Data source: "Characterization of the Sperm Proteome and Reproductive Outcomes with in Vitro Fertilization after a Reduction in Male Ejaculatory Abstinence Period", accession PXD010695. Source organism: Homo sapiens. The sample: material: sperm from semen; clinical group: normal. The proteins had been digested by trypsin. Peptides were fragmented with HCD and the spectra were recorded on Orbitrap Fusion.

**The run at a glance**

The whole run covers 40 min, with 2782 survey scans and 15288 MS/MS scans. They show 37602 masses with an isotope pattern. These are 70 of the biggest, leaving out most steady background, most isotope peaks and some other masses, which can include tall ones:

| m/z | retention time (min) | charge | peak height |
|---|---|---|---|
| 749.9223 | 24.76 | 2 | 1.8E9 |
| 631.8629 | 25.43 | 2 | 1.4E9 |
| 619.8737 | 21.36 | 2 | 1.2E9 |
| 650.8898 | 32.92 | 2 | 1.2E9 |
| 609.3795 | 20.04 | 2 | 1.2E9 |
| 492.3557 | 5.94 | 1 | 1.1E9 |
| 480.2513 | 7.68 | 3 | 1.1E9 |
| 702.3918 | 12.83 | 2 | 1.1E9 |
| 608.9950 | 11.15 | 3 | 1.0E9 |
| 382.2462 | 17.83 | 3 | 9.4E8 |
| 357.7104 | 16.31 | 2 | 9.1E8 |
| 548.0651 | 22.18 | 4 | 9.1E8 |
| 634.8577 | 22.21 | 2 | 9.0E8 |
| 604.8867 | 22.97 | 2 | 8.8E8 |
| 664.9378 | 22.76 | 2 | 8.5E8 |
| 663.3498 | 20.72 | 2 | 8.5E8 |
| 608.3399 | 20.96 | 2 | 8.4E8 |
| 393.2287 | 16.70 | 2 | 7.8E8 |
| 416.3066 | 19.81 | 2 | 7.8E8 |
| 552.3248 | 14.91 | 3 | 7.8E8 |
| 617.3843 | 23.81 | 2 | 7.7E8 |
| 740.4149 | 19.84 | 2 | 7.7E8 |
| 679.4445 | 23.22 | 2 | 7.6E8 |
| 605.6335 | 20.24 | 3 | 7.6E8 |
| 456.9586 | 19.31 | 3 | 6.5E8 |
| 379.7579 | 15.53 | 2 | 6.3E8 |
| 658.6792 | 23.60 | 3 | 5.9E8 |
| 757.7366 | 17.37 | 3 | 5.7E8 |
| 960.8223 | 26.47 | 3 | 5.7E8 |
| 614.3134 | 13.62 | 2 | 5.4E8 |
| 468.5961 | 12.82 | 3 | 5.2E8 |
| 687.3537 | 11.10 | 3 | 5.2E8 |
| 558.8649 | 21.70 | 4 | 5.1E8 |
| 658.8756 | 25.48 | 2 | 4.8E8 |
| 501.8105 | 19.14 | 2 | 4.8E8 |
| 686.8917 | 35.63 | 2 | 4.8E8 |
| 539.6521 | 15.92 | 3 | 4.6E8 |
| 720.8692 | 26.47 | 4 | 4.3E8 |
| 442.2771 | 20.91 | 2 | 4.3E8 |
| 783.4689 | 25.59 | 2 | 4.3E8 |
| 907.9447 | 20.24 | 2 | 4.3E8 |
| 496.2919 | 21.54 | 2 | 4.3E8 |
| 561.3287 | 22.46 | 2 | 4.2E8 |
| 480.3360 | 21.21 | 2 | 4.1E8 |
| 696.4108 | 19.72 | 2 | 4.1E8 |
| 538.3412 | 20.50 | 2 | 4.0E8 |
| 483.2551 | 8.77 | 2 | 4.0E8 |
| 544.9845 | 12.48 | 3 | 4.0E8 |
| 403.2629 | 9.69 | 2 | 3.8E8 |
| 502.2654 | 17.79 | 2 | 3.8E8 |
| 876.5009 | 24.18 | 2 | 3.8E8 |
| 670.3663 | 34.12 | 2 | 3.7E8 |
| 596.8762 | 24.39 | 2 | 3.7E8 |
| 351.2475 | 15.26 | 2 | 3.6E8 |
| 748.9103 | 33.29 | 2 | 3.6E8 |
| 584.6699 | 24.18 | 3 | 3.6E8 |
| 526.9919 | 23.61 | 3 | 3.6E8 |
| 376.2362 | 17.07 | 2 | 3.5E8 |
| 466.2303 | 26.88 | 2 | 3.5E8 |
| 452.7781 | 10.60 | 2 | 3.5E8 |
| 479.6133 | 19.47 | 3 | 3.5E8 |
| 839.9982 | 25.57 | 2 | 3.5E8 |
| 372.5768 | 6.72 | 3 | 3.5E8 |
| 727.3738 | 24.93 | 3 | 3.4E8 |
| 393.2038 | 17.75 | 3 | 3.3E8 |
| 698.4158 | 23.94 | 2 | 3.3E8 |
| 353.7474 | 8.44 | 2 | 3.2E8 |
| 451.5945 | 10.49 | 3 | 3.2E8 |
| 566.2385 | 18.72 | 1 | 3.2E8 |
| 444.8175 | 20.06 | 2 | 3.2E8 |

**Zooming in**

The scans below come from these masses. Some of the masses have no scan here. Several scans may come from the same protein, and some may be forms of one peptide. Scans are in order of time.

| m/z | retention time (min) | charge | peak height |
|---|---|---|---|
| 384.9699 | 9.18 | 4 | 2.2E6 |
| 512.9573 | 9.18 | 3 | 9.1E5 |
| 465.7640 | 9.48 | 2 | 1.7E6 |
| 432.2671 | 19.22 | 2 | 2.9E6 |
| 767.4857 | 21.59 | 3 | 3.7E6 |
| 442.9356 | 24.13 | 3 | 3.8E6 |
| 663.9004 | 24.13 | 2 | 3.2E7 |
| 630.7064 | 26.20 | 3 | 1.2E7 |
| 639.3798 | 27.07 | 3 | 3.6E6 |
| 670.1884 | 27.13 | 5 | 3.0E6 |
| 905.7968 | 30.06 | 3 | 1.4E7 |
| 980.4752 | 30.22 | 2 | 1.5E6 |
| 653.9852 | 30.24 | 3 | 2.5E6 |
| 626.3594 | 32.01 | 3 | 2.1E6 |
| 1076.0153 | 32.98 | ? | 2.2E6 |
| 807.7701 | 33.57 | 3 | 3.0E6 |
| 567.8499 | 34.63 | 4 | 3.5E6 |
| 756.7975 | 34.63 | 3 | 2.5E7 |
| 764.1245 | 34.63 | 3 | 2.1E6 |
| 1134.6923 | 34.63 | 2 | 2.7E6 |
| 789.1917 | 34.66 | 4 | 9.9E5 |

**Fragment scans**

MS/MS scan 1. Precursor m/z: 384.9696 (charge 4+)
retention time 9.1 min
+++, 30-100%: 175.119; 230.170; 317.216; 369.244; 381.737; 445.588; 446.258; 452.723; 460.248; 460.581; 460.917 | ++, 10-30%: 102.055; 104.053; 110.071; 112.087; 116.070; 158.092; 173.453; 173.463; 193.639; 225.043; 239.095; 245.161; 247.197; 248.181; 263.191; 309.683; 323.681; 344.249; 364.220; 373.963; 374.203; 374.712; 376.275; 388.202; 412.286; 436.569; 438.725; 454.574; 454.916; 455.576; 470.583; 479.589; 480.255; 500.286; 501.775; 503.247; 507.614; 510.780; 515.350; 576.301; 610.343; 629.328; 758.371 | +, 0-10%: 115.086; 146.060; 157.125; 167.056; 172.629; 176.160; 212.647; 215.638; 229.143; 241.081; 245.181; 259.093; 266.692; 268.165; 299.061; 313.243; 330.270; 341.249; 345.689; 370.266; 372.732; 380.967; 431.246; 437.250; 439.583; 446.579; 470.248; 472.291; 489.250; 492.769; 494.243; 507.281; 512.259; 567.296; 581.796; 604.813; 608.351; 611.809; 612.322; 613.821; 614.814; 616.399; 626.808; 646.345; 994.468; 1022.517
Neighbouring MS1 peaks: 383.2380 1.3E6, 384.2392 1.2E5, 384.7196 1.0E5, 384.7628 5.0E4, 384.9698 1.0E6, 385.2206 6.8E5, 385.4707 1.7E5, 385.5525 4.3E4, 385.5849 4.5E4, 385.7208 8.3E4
Peak assignments:
mz,ion
175.12,y1 +R
266.69,y2++ +K[+229.1629]
317.22,y3++ +T
381.74,y4++ +E
446.26,y5++ +E
510.78,y6++ +E
576.30,y7++ +M
193.64,b1++ +[+229.1629]-R
323.68,b3++ +ME
388.20,b4++ +E
452.72,b5++ +E
503.25,b6++ +T
454.92,b7+++ +K[+229.1629]
158.09,y1-NH3
515.35,y2-NH3
616.40,y3-NH3
372.73,y4-H2O++
437.25,y5-H2O++
501.78,y6-H2O++
567.30,y7-H2O++
500.29,b2-NH3
629.33,b3-NH3
758.37,b4-NH3
494.24,b6-H2O++
102.06,immonium E
104.05,immonium M
112.09,immonium R-NH3
230.17,tag ion
Proposed peptide: [+229.1629]-RMEEETK[+229.1629]R [confident, 99%]
Protein: Phosphatidylinositol transfer protein alpha isoform (PITPNA, Q00169)

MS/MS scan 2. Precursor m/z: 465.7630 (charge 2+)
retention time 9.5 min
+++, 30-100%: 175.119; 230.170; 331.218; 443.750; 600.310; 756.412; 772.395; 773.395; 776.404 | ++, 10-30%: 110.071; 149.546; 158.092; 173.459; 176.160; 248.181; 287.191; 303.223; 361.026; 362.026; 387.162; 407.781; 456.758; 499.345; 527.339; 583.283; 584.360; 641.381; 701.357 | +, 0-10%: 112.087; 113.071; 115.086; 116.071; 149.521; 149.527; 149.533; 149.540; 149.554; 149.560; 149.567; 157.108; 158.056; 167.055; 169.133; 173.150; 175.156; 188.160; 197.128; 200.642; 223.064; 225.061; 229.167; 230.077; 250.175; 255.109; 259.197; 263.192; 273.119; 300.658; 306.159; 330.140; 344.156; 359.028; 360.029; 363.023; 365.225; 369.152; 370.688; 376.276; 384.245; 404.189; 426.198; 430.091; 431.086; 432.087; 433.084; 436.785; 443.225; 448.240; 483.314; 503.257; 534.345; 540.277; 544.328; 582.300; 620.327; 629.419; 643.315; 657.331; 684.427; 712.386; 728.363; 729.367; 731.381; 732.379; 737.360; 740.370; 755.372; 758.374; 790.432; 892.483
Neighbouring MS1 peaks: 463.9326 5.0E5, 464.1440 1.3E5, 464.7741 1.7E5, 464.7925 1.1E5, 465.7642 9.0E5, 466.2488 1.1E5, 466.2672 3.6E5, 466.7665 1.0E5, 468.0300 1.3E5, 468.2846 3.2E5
Peak assignments:
mz,ion
175.12,y1 +R
404.19,y4 +GGD
503.26,y5 +V
600.31,y6 +P
300.66,y6++
331.22,b1 +[+229.1629]-T
527.34,b3 +PV
584.36,b4 +G
641.38,b5 +G
756.41,b6 +D
157.11,y1-H2O
158.09,y1-NH3
273.12,y2-NH3
330.14,y3-NH3
387.16,y4-NH3
582.30,y6-H2O
583.28,y6-NH3
303.22,a1
499.35,a3
456.76,p-H2O++
169.13,internal PV-CO
197.13,internal PV
230.08,internal GGD
426.20,internal PVGGD
112.09,immonium R-NH3
230.17,tag ion
Proposed peptide: [+229.1629]-TPVGGDR [confident, 99%]
Protein: Synaptotagmin-like protein 4 (SYTL4, Q96C24)

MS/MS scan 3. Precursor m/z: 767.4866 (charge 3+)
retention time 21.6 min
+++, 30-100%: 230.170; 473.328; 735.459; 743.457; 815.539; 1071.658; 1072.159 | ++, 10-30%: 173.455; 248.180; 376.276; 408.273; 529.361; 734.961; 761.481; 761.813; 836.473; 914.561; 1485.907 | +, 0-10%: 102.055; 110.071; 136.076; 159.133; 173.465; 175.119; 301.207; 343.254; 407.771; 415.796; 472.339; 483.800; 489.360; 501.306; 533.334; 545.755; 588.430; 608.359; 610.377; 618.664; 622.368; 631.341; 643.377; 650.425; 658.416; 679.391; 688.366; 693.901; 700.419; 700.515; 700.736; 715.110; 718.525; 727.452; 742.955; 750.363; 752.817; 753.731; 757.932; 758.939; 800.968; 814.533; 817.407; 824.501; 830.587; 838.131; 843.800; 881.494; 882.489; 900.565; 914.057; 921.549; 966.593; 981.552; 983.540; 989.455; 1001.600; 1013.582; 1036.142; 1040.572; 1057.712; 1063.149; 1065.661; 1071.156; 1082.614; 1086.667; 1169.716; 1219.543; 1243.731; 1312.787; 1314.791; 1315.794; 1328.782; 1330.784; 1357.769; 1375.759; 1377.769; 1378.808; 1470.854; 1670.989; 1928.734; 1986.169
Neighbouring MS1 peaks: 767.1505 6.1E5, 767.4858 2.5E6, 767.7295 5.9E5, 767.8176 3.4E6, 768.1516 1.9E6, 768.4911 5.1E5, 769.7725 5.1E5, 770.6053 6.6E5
Peak assignments:
mz,ion
376.28,y1 +K[+229.1629]
473.33,y2 +P
830.59,y3 +K[+229.1629]
415.80,y3++
472.34,y4++ +I
1057.71,y5 +N
529.36,y5++
650.43,y7++ +LE
1485.91,y9 +GE
743.46,y9++
800.97,y10++ +N[+0.9840]
343.25,b1 +[+229.1629]-L
700.52,b2 +K[+229.1629]
815.54,b3 +N[+0.9840]
408.27,b3++
1001.60,b5 +GE
501.31,b5++
1243.73,b7 +LE
622.37,b7++
1357.77,b8 +N
679.39,b8++
1470.85,b9 +I
914.56,b10++ +K[+229.1629]
761.48,p-H2O+++
761.81,p-NH3+++
102.06,immonium E
230.17,tag ion
Proposed peptide: [+229.1629]-LK[+229.1629]N[+0.9840]GELENIK[+229.1629]PK[+229.1629] [confident, 99%]
Protein: Platelet-activating factor acetylhydrolase IB subunit alpha2 (PAFAH1B2, P68402)

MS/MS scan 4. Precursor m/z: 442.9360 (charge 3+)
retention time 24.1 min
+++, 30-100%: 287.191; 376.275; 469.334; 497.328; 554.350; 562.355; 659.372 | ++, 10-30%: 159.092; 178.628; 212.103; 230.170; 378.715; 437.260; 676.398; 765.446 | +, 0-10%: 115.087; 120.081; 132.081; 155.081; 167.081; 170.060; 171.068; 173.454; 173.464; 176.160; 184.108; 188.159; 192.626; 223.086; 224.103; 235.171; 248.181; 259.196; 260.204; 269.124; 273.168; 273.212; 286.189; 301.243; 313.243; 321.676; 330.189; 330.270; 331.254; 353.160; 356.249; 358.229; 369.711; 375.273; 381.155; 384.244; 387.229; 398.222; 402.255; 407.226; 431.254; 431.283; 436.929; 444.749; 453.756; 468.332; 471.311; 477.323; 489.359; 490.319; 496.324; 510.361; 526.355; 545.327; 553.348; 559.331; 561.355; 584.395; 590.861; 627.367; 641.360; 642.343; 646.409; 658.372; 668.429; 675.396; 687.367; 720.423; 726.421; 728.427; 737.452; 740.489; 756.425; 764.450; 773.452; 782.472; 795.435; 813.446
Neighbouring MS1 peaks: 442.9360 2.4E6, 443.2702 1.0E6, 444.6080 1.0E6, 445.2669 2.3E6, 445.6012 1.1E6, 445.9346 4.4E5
Peak assignments:
mz,ion
376.28,y1 +K[+229.1629]
562.36,y2 +W
676.40,y3 +N
773.45,y4 +P
387.23,y4++
287.19,b1 +[+229.1629]-G
384.24,b2 +P
497.33,b3 +L
554.35,b4 +G
765.45,b6 +PN
545.33,y2-NH3
273.17,y2-NH3++
659.37,y3-NH3
330.19,y3-NH3++
756.43,y4-NH3
378.72,y4-NH3++
813.45,y5-NH3
407.23,y5-NH3++
259.20,a1
356.25,a2
469.33,a3
526.36,a4
737.45,a6
436.93,p-H2O+++
437.26,p-NH3+++
155.08,internal GP
184.11,internal PN-CO
212.10,internal PN
269.12,internal GPN
159.09,immonium W
230.17,tag ion
Proposed peptide: [+229.1629]-GPLGPNWK[+229.1629] [confident, 99%]
Protein: Phosphatidylinositol transfer protein alpha isoform (PITPNA, Q00169) (or a close relative)

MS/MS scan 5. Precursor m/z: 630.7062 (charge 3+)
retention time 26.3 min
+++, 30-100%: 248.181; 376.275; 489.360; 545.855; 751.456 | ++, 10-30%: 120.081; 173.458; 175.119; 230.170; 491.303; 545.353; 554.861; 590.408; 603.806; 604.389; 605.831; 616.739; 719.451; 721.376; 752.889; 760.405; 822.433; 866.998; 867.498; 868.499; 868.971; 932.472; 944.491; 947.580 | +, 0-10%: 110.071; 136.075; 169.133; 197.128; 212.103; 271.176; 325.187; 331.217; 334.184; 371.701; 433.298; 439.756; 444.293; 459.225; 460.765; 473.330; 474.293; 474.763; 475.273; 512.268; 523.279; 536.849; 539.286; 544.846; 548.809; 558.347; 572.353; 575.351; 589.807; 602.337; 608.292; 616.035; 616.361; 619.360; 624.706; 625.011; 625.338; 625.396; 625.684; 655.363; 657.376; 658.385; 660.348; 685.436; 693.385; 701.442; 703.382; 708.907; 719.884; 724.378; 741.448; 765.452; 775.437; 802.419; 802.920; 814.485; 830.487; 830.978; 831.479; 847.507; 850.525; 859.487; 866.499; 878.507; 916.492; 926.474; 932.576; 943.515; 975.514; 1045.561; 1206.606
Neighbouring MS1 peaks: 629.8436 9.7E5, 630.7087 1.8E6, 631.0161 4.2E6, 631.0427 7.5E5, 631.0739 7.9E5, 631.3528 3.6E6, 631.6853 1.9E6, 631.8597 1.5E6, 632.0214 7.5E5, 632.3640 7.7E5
Peak assignments:
mz,ion
175.12,y1 +R
575.35,y5
775.44,y7 +AE
975.51,y9 +AE
331.22,b1 +[+229.1629]-T
558.35,b3 +NL
658.39,b8++
708.91,b9++ +T
765.45,b10++ +L
624.71,p-H2O+++
230.17,tag ion
Proposed peptide: [+229.1629]-TNLK[+229.1629]AEAETLVSR [probable, 90%]
Protein: Choline dehydrogenase, mitochondrial (CHDH, Q8NE62)

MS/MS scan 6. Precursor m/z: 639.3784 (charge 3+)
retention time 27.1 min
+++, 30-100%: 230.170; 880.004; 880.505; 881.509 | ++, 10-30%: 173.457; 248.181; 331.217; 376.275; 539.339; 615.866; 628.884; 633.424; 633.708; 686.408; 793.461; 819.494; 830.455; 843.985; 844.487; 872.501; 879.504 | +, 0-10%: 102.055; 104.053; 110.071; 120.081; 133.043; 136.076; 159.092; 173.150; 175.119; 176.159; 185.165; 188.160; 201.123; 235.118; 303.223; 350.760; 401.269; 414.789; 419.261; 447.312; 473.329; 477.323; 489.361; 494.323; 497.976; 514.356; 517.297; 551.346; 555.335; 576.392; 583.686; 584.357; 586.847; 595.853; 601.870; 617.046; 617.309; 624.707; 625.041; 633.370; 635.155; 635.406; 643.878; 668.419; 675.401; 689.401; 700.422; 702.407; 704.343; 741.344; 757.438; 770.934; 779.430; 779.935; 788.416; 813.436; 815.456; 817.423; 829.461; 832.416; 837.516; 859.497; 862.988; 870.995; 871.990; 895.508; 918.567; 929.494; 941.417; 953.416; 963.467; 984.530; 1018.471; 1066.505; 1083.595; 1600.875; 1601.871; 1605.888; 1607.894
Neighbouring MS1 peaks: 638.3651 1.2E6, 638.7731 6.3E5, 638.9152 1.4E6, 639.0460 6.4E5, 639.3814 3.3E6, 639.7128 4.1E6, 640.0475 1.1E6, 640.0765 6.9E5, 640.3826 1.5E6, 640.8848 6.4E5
Peak assignments:
mz,ion
376.28,y1 +K[+229.1629]
539.34,y2 +Y
686.41,y3 +F
815.46,y4 +E
929.49,y5 +N
643.88,y6++ +K[+229.1629]
700.42,y7++ +L
793.46,y8++ +W
331.22,b1 +[+229.1629]-T
517.30,b2 +W
494.32,b4++ +LK[+229.1629]
551.35,b5++ +N
615.87,b6++ +E
689.40,b7++ +F
770.93,b8++ +Y
303.22,a1
633.37,p-H2O+++
633.71,p-NH3+++
102.06,immonium E
120.08,immonium F
136.08,immonium Y
159.09,immonium W
230.17,tag ion
Proposed peptide: [+229.1629]-TWLK[+229.1629]NEFYK[+229.1629] [confident, 99%]
Protein: Izumo sperm-egg fusion protein 3 (IZUMO3, Q5VZ72)

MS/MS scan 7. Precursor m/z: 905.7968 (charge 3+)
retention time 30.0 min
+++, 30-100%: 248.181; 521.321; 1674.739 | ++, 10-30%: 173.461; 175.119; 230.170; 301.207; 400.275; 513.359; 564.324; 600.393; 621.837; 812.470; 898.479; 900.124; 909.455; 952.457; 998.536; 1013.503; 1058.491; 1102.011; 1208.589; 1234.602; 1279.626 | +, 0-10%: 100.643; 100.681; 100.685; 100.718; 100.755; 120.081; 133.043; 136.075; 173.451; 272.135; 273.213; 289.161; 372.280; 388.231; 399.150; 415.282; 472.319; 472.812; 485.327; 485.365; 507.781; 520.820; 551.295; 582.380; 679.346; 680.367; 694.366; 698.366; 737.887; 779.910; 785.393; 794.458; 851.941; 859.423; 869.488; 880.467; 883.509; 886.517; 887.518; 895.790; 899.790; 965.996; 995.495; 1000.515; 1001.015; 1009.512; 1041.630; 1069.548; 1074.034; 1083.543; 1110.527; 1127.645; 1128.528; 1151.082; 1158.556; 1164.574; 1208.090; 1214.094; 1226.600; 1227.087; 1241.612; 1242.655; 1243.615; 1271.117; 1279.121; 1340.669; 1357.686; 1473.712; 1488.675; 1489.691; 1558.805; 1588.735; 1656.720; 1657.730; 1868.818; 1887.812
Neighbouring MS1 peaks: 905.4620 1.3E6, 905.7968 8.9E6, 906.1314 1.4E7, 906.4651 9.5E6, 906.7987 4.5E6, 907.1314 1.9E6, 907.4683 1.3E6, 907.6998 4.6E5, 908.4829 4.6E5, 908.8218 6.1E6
Peak assignments: nothing assigned
Proposed peptide: no peptide assigned

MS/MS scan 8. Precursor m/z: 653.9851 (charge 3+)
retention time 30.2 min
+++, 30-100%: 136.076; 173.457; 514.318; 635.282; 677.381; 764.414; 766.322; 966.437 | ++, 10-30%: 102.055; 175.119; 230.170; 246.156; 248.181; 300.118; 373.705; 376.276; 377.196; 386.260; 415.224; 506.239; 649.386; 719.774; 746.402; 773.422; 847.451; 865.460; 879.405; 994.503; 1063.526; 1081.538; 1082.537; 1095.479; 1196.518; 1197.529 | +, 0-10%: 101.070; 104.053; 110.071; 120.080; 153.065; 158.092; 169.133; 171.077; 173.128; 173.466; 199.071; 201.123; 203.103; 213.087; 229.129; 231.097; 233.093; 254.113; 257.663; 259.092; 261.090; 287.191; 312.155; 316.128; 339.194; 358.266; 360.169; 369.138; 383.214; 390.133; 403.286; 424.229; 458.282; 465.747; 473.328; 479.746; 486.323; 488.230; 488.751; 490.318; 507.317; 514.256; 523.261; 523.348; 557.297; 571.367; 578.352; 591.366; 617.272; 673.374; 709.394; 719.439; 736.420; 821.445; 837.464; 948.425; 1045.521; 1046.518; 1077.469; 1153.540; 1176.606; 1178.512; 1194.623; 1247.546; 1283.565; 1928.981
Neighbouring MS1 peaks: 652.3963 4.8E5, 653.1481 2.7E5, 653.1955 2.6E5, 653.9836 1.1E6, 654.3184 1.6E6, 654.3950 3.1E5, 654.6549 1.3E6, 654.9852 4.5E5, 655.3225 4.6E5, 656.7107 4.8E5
Peak assignments:
mz,ion
175.12,y1 +R
246.16,y2 +A
377.20,y3 +M
506.24,y4 +E
635.28,y5 +E
766.32,y6 +M
879.41,y7 +L
966.44,y8 +S
1095.48,y9 +E
1196.52,y10 +T
1283.57,y11 +S
287.19,b1 +[+229.1629]-G
386.26,b2 +V
514.32,b3 +Q
677.38,b4 +Y
764.41,b5 +S
865.46,b6 +T
994.50,b7 +E
1081.54,b8 +S
1194.62,b9 +L
158.09,y1-NH3
229.13,y2-NH3
360.17,y3-NH3
488.23,y4-H2O
617.27,y5-H2O
948.43,y8-H2O
1077.47,y9-H2O
1178.51,y10-H2O
746.40,b5-H2O
847.45,b6-H2O
1063.53,b8-H2O
1176.61,b9-H2O
358.27,a2
486.32,a3
649.39,a4
736.42,a5
837.46,a6
173.13,internal SL-CO
201.12,internal SL
203.10,internal TE-CO
213.09,internal TE-H2O
231.10,internal TE
233.09,internal ME-CO
259.09,internal EE
261.09,internal ME
390.13,internal MEE
101.07,immonium Q
102.06,immonium E
104.05,immonium M
136.08,immonium Y
230.17,tag ion
1082.54,b8 isotope
1197.53,y10 isotope
Proposed peptide: [+229.1629]-GVQYSTESLMEEMAR [confident, 99%]
Protein: Transmembrane protein 191B (TMEM191B, P0C7N4) (or a close relative)

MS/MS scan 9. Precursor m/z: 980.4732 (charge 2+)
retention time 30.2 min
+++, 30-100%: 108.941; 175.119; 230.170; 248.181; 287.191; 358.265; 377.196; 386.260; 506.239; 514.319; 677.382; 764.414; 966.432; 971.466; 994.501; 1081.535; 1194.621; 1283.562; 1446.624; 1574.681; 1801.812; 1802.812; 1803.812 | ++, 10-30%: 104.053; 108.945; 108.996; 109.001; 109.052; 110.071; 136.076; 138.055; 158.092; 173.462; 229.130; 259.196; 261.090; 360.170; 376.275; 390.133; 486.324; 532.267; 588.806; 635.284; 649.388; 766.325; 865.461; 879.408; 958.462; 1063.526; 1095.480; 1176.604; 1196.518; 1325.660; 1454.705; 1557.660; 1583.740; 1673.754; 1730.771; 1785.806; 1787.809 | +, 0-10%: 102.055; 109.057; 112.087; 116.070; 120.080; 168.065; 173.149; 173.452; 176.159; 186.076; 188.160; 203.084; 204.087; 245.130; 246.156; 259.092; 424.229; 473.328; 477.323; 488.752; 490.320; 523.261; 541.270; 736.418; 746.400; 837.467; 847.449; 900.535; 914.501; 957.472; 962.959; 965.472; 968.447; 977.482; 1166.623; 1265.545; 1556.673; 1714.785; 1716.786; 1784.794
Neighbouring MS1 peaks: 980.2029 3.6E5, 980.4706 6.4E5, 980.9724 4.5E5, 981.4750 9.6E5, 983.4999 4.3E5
The same neutral mass as scan 8, in a different charge state and at about the same time. Shared peaks include that scan's y4, y5, y6, y7, y8, y9, y10 and y11.
Peak assignments:
mz,ion
175.12,y1 +R
246.16,y2 +A
377.20,y3 +M
506.24,y4 +E
635.28,y5 +E
766.33,y6 +M
879.41,y7 +L
966.43,y8 +S
1095.48,y9 +E
1196.52,y10 +T
1283.56,y11 +S
1446.62,y12 +Y
1574.68,y13 +Q
1673.75,y14 +V
287.19,b1 +[+229.1629]-G
386.26,b2 +V
514.32,b3 +Q
677.38,b4 +Y
764.41,b5 +S
865.46,b6 +T
994.50,b7 +E
1081.54,b8 +S
1194.62,b9 +L
1325.66,b10 +M
1454.71,b11 +E
1583.74,b12 +E
1714.79,b13 +M
158.09,y1-NH3
229.13,y2-NH3
360.17,y3-NH3
1265.55,y11-H2O
1556.67,y13-H2O
1557.66,y13-NH3
746.40,b5-H2O
847.45,b6-H2O
977.48,b7-NH3
1063.53,b8-H2O
1176.60,b9-H2O
259.20,a1
358.27,a2
486.32,a3
649.39,a4
736.42,a5
837.47,a6
1166.62,a9
971.47,p-H2O++
203.08,internal MA
245.13,internal LM
259.09,internal EE
261.09,internal ME
390.13,internal MEE
102.06,immonium E
104.05,immonium M
112.09,immonium R-NH3
136.08,immonium Y
230.17,tag ion
Proposed peptide: [+229.1629]-GVQYSTESLMEEMAR [confident, 99%]
Protein: Transmembrane protein 191B (TMEM191B, P0C7N4) (or a close relative)

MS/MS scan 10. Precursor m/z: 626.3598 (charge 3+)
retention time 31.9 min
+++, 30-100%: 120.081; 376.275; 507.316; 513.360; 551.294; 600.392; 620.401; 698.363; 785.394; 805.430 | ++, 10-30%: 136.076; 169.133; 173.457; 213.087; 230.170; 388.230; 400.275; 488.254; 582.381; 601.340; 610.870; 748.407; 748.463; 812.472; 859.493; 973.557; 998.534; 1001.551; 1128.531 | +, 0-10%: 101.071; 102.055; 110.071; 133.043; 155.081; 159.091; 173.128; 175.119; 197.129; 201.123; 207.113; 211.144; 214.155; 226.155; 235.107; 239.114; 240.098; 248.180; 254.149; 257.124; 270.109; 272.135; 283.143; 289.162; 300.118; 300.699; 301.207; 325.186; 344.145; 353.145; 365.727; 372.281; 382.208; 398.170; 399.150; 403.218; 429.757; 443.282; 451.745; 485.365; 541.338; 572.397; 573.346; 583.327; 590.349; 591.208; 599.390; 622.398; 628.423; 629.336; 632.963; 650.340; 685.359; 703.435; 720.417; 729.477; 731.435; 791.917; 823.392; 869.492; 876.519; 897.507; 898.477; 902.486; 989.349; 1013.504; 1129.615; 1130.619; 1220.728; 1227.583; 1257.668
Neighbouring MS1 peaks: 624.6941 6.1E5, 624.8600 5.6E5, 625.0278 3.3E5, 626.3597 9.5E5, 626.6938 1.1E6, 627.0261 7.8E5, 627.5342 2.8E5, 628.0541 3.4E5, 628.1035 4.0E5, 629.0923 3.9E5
Peak assignments:
mz,ion
376.28,y1 +K[+229.1629]
507.32,y2 +M
620.40,y3 +I
748.46,y4 +Q
876.52,y5 +Q
488.25,b2 +[+229.1629]-EE
601.34,b3 +I
748.41,b4 +F
805.43,b5 +G
902.49,b6 +P
1001.55,b7 +V
1129.62,b8 +Q
1257.67,b9 +Q
731.44,y4-NH3
859.49,y5-NH3
583.33,b3-H2O
573.35,a3
720.42,a4
973.56,a7
254.15,internal GPV
325.19,internal PVQ
382.21,internal GPVQ
101.07,immonium Q
102.06,immonium E
120.08,immonium F
230.17,tag ion
1130.62,b8 isotope
Proposed peptide: [+229.1629]-EEIFGPVQQIMK[+229.1629] [confident, 99%]
Protein: Aldehyde dehydrogenase 1A1 (ALDH1A1, P00352)

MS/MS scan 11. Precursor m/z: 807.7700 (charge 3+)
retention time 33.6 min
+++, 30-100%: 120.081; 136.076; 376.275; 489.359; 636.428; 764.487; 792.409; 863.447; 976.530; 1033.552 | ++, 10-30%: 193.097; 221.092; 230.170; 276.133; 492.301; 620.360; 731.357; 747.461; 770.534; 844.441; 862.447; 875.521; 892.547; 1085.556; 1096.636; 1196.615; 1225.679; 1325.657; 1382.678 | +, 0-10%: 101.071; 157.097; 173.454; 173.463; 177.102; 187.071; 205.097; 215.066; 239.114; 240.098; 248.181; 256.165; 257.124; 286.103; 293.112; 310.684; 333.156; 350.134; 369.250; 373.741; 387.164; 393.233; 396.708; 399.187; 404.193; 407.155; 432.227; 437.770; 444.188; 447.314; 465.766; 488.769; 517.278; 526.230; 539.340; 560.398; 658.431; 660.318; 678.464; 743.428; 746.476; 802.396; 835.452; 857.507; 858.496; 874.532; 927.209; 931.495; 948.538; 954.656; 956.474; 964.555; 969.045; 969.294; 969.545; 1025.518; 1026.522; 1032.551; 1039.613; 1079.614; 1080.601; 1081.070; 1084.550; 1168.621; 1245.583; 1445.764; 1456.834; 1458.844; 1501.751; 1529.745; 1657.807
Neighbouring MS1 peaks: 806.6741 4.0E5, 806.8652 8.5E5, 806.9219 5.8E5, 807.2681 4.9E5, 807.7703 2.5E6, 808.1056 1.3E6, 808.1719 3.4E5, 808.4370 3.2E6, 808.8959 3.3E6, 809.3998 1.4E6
Peak assignments:
mz,ion
376.28,y1 +K[+229.1629]
489.36,y2 +L
636.43,y3 +F
764.49,y4 +Q
892.55,y5 +Q
1039.61,y6 +F
1096.64,y7 +G
1225.68,y8 +E
1445.76,y10 +GY
393.23,b1 +[+229.1629]-Y
492.30,b2 +V
620.36,b3 +Q
792.41,b5 +GD
863.45,b6 +A
976.53,b7 +I
1033.55,b8 +G
1196.62,b9 +Y
1325.66,b10 +E
1382.68,b11 +G
1529.75,b12 +F
1657.81,b13 +Q
746.48,y4-H2O
747.46,y4-NH3
875.52,y5-NH3
1079.61,y7-NH3
835.45,a6
948.54,a7
1168.62,a9
1501.75,a12
177.10,internal GF-CO
187.07,internal DA
193.10,internal GY-CO
205.10,internal GF
221.09,internal GY
257.12,internal QQ
276.13,internal FQ
293.11,internal YE
333.16,internal GFQ
350.13,internal GYE
404.19,internal FQQ
407.16,internal GYEG
517.28,internal QQFL
101.07,immonium Q
120.08,immonium F
136.08,immonium Y
230.17,tag ion
Proposed peptide: [+229.1629]-YVQGDAIGYEGFQQFLK[+229.1629] [confident, 99%]
Protein: Diacylglycerol kinase alpha (DGKA, P23743)
Likely co-fragmented peptide: [+229.1629]-WEDAIPLALK[+229.1629], charge 2, m/z 807.49; its peaks: y3 560.40, b3 660.32, b4 731.36, y5 770.53, b5 844.44, y7 954.66

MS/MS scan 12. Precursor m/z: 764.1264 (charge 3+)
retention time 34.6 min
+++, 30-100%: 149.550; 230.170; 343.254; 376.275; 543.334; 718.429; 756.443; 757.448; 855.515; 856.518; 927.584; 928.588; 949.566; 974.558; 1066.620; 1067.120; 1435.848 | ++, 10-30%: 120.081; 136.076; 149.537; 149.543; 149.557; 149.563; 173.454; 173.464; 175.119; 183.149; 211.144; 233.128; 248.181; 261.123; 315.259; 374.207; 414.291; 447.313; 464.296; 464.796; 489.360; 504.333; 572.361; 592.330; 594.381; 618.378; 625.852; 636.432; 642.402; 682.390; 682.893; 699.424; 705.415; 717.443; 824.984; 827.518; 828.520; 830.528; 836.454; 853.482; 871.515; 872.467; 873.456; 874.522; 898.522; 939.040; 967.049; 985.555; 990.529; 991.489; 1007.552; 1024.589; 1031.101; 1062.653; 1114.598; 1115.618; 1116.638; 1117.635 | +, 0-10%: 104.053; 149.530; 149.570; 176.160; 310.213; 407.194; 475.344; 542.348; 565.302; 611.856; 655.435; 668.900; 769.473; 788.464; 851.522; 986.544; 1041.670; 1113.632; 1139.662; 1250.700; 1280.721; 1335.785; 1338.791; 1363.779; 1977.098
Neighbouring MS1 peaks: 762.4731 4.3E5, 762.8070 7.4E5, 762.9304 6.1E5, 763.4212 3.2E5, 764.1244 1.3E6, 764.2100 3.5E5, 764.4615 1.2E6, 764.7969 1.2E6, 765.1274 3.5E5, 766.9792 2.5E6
Peak assignments: nothing assigned
Proposed peptide: unknown

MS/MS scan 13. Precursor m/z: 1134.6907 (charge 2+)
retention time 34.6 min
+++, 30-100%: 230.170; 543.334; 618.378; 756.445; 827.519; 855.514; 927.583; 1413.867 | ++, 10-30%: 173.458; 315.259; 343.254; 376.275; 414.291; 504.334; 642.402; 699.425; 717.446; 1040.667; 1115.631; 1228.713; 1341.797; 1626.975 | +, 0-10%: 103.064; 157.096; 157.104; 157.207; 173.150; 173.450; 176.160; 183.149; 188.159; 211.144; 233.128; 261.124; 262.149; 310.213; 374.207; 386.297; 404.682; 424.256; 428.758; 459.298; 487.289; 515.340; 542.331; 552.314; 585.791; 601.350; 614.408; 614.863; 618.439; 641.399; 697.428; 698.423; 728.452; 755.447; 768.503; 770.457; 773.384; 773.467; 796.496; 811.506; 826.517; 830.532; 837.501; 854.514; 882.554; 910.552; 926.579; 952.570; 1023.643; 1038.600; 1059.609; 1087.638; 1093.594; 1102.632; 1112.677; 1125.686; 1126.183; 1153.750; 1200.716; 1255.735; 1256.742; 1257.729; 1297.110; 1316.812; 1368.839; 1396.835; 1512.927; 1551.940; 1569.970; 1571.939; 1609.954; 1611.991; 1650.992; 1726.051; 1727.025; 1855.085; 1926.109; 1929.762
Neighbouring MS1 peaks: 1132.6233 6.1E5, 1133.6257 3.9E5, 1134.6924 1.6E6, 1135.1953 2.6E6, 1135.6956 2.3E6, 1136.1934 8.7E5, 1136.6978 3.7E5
Peak assignments:
mz,ion
376.28,y1 +K[+229.1629]
504.33,y2 +Q
618.38,y3 +N
717.45,y4 +V
830.53,y5 +L
927.58,y6 +P
1040.67,y7 +L
1153.75,y8 +L
1316.81,y9 +Y
1413.87,y10 +P
1512.93,y11 +V
1569.97,y12 +G
1626.98,y13 +G
1726.05,y14 +V
1855.09,y15 +E
343.25,b1 +[+229.1629]-I
414.29,b2 +A
543.33,b3 +E
642.40,b4 +V
699.43,b5 +G
756.45,b6 +G
855.51,b7 +V
952.57,b8 +P
1115.63,b9 +Y
1228.71,b10 +L
1341.80,b11 +L
1551.94,b13 +PL
1650.99,b14 +V
601.35,y3-NH3
910.55,y6-NH3
1023.64,y7-NH3
1396.84,y10-NH3
1609.95,y13-NH3
837.50,b7-H2O
315.26,a1
386.30,a2
515.34,a3
614.41,a4
728.45,a6
827.52,a7
1087.64,a9
1200.72,a10
1125.69,p-H2O++
1126.18,p-NH3++
157.10,internal VG
183.15,internal LP-CO
211.14,internal LP
233.13,internal PY-CO
261.12,internal PY
310.21,internal PLV
374.21,internal PYL
424.26,internal PLVN
487.29,internal PYLL
552.31,internal PLVNQ
697.43,internal PYLLPL
230.17,tag ion
Proposed peptide: [+229.1629]-IAEVGGVPYLLPLVNQK[+229.1629] [confident, 99%]
Protein: Ester hydrolase C11orf54 (C11orf54, Q9H0W9)

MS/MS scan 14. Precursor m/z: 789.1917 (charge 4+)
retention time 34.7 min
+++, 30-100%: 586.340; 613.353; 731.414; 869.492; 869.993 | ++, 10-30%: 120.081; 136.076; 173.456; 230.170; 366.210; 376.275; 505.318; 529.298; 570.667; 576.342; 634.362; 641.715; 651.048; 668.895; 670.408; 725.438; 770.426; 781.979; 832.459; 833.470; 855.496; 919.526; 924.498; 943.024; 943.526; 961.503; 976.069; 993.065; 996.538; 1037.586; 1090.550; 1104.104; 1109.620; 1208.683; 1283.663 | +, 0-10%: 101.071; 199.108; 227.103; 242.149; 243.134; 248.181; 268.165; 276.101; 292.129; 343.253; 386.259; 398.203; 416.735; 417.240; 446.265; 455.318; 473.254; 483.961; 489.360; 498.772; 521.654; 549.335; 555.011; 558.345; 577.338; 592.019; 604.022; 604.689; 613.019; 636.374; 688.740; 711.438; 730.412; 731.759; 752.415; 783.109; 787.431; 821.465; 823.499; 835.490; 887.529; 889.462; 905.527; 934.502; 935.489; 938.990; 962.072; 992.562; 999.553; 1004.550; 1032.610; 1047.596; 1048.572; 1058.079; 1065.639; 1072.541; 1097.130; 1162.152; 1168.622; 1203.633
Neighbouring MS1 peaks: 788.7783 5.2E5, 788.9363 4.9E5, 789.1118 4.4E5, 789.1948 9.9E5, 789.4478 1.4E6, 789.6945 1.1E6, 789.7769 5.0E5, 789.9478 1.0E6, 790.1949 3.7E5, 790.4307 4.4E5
Peak assignments:
mz,ion
376.28,y1 +K[+229.1629]
505.32,y2 +E
634.36,y3 +E
731.41,y4 +P
366.21,y4++
832.46,y5 +T
416.74,y5++
961.50,y6 +E
1090.55,y7 +E
1203.63,y8 +L
343.25,b1 +[+229.1629]-I
668.90,b7++
446.27,b7+++
725.44,b8++ +L
483.96,b8+++
781.98,b9++ +I
521.65,b9+++
855.50,b10++ +M[+15.9949]
570.67,b10+++
919.53,b11++ +Q
613.35,b11+++
976.07,b12++ +L
651.05,b12+++
1032.61,b13++ +L
688.74,b13+++
1097.13,b14++ +E
731.76,b14+++
1072.54,y7-H2O
199.11,internal TP
227.10,internal PE
242.15,internal QL
243.13,internal EL
276.10,internal M[+15.9949]Q
455.32,internal K[+229.1629]P
101.07,immonium Q
230.17,tag ion
Proposed peptide: [+229.1629]-IC[+57.0215]K[+229.1629]PLHELIM[+15.9949]QLLEETPEEK[+229.1629] [confident, 99%]
Protein: Platelet-activating factor acetylhydrolase IB subunit alpha2 (PAFAH1B2, P68402)

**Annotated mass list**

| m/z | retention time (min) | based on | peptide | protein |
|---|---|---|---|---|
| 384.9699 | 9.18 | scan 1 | [+229.1629]-RMEEETK[+229.1629]R | PITPNA |
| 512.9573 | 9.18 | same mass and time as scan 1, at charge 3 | [+229.1629]-RMEEETK[+229.1629]R | PITPNA |
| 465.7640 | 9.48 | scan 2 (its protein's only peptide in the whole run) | [+229.1629]-TPVGGDR | SYTL4 (rests on one peptide) |
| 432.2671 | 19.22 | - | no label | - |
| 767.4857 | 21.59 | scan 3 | [+229.1629]-LK[+229.1629]N[+0.9840]GELENIK[+229.1629]PK[+229.1629] | PAFAH1B2 |
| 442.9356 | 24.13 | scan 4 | [+229.1629]-GPLGPNWK[+229.1629] | PITPNA (or a close relative) |
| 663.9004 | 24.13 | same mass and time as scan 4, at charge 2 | [+229.1629]-GPLGPNWK[+229.1629] | PITPNA (or a close relative) |
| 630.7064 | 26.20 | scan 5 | [+229.1629]-TNLK[+229.1629]AEAETLVSR | CHDH |
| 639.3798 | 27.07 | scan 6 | [+229.1629]-TWLK[+229.1629]NEFYK[+229.1629] | IZUMO3 |
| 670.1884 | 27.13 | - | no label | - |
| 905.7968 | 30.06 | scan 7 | no label | - |
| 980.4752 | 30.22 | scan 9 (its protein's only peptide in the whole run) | [+229.1629]-GVQYSTESLMEEMAR | TMEM191B (or a close relative) (rests on one peptide) |
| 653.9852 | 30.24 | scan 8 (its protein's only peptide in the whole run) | [+229.1629]-GVQYSTESLMEEMAR | TMEM191B (or a close relative) (rests on one peptide) |
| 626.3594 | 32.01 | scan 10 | [+229.1629]-EEIFGPVQQIMK[+229.1629] | ALDH1A1 |
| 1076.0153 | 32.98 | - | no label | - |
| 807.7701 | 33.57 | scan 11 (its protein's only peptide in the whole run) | [+229.1629]-YVQGDAIGYEGFQQFLK[+229.1629] | DGKA (rests on one peptide) |
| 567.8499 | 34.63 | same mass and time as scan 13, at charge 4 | [+229.1629]-IAEVGGVPYLLPLVNQK[+229.1629] | C11orf54 |
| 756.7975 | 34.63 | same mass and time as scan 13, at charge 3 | [+229.1629]-IAEVGGVPYLLPLVNQK[+229.1629] | C11orf54 |
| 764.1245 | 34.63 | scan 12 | no label | - |
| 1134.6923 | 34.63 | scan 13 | [+229.1629]-IAEVGGVPYLLPLVNQK[+229.1629] | C11orf54 |
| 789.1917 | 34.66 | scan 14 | [+229.1629]-IC[+57.0215]K[+229.1629]PLHELIM[+15.9949]QLLEETPEEK[+229.1629] | PAFAH1B2 |

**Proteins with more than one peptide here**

- Scans 1 and 4: 2 peptides of Phosphatidylinositol transfer protein alpha isoform (PITPNA, Q00169). These scans cover residues 171-178 and 245-252 of its 270 residues. 1 of the peptides could also come from a close relative.
- Scans 3 and 14: 2 peptides of Platelet-activating factor acetylhydrolase IB subunit alpha2 (PAFAH1B2, P68402). These scans cover residues 85-96 and 205-224 of its 229 residues.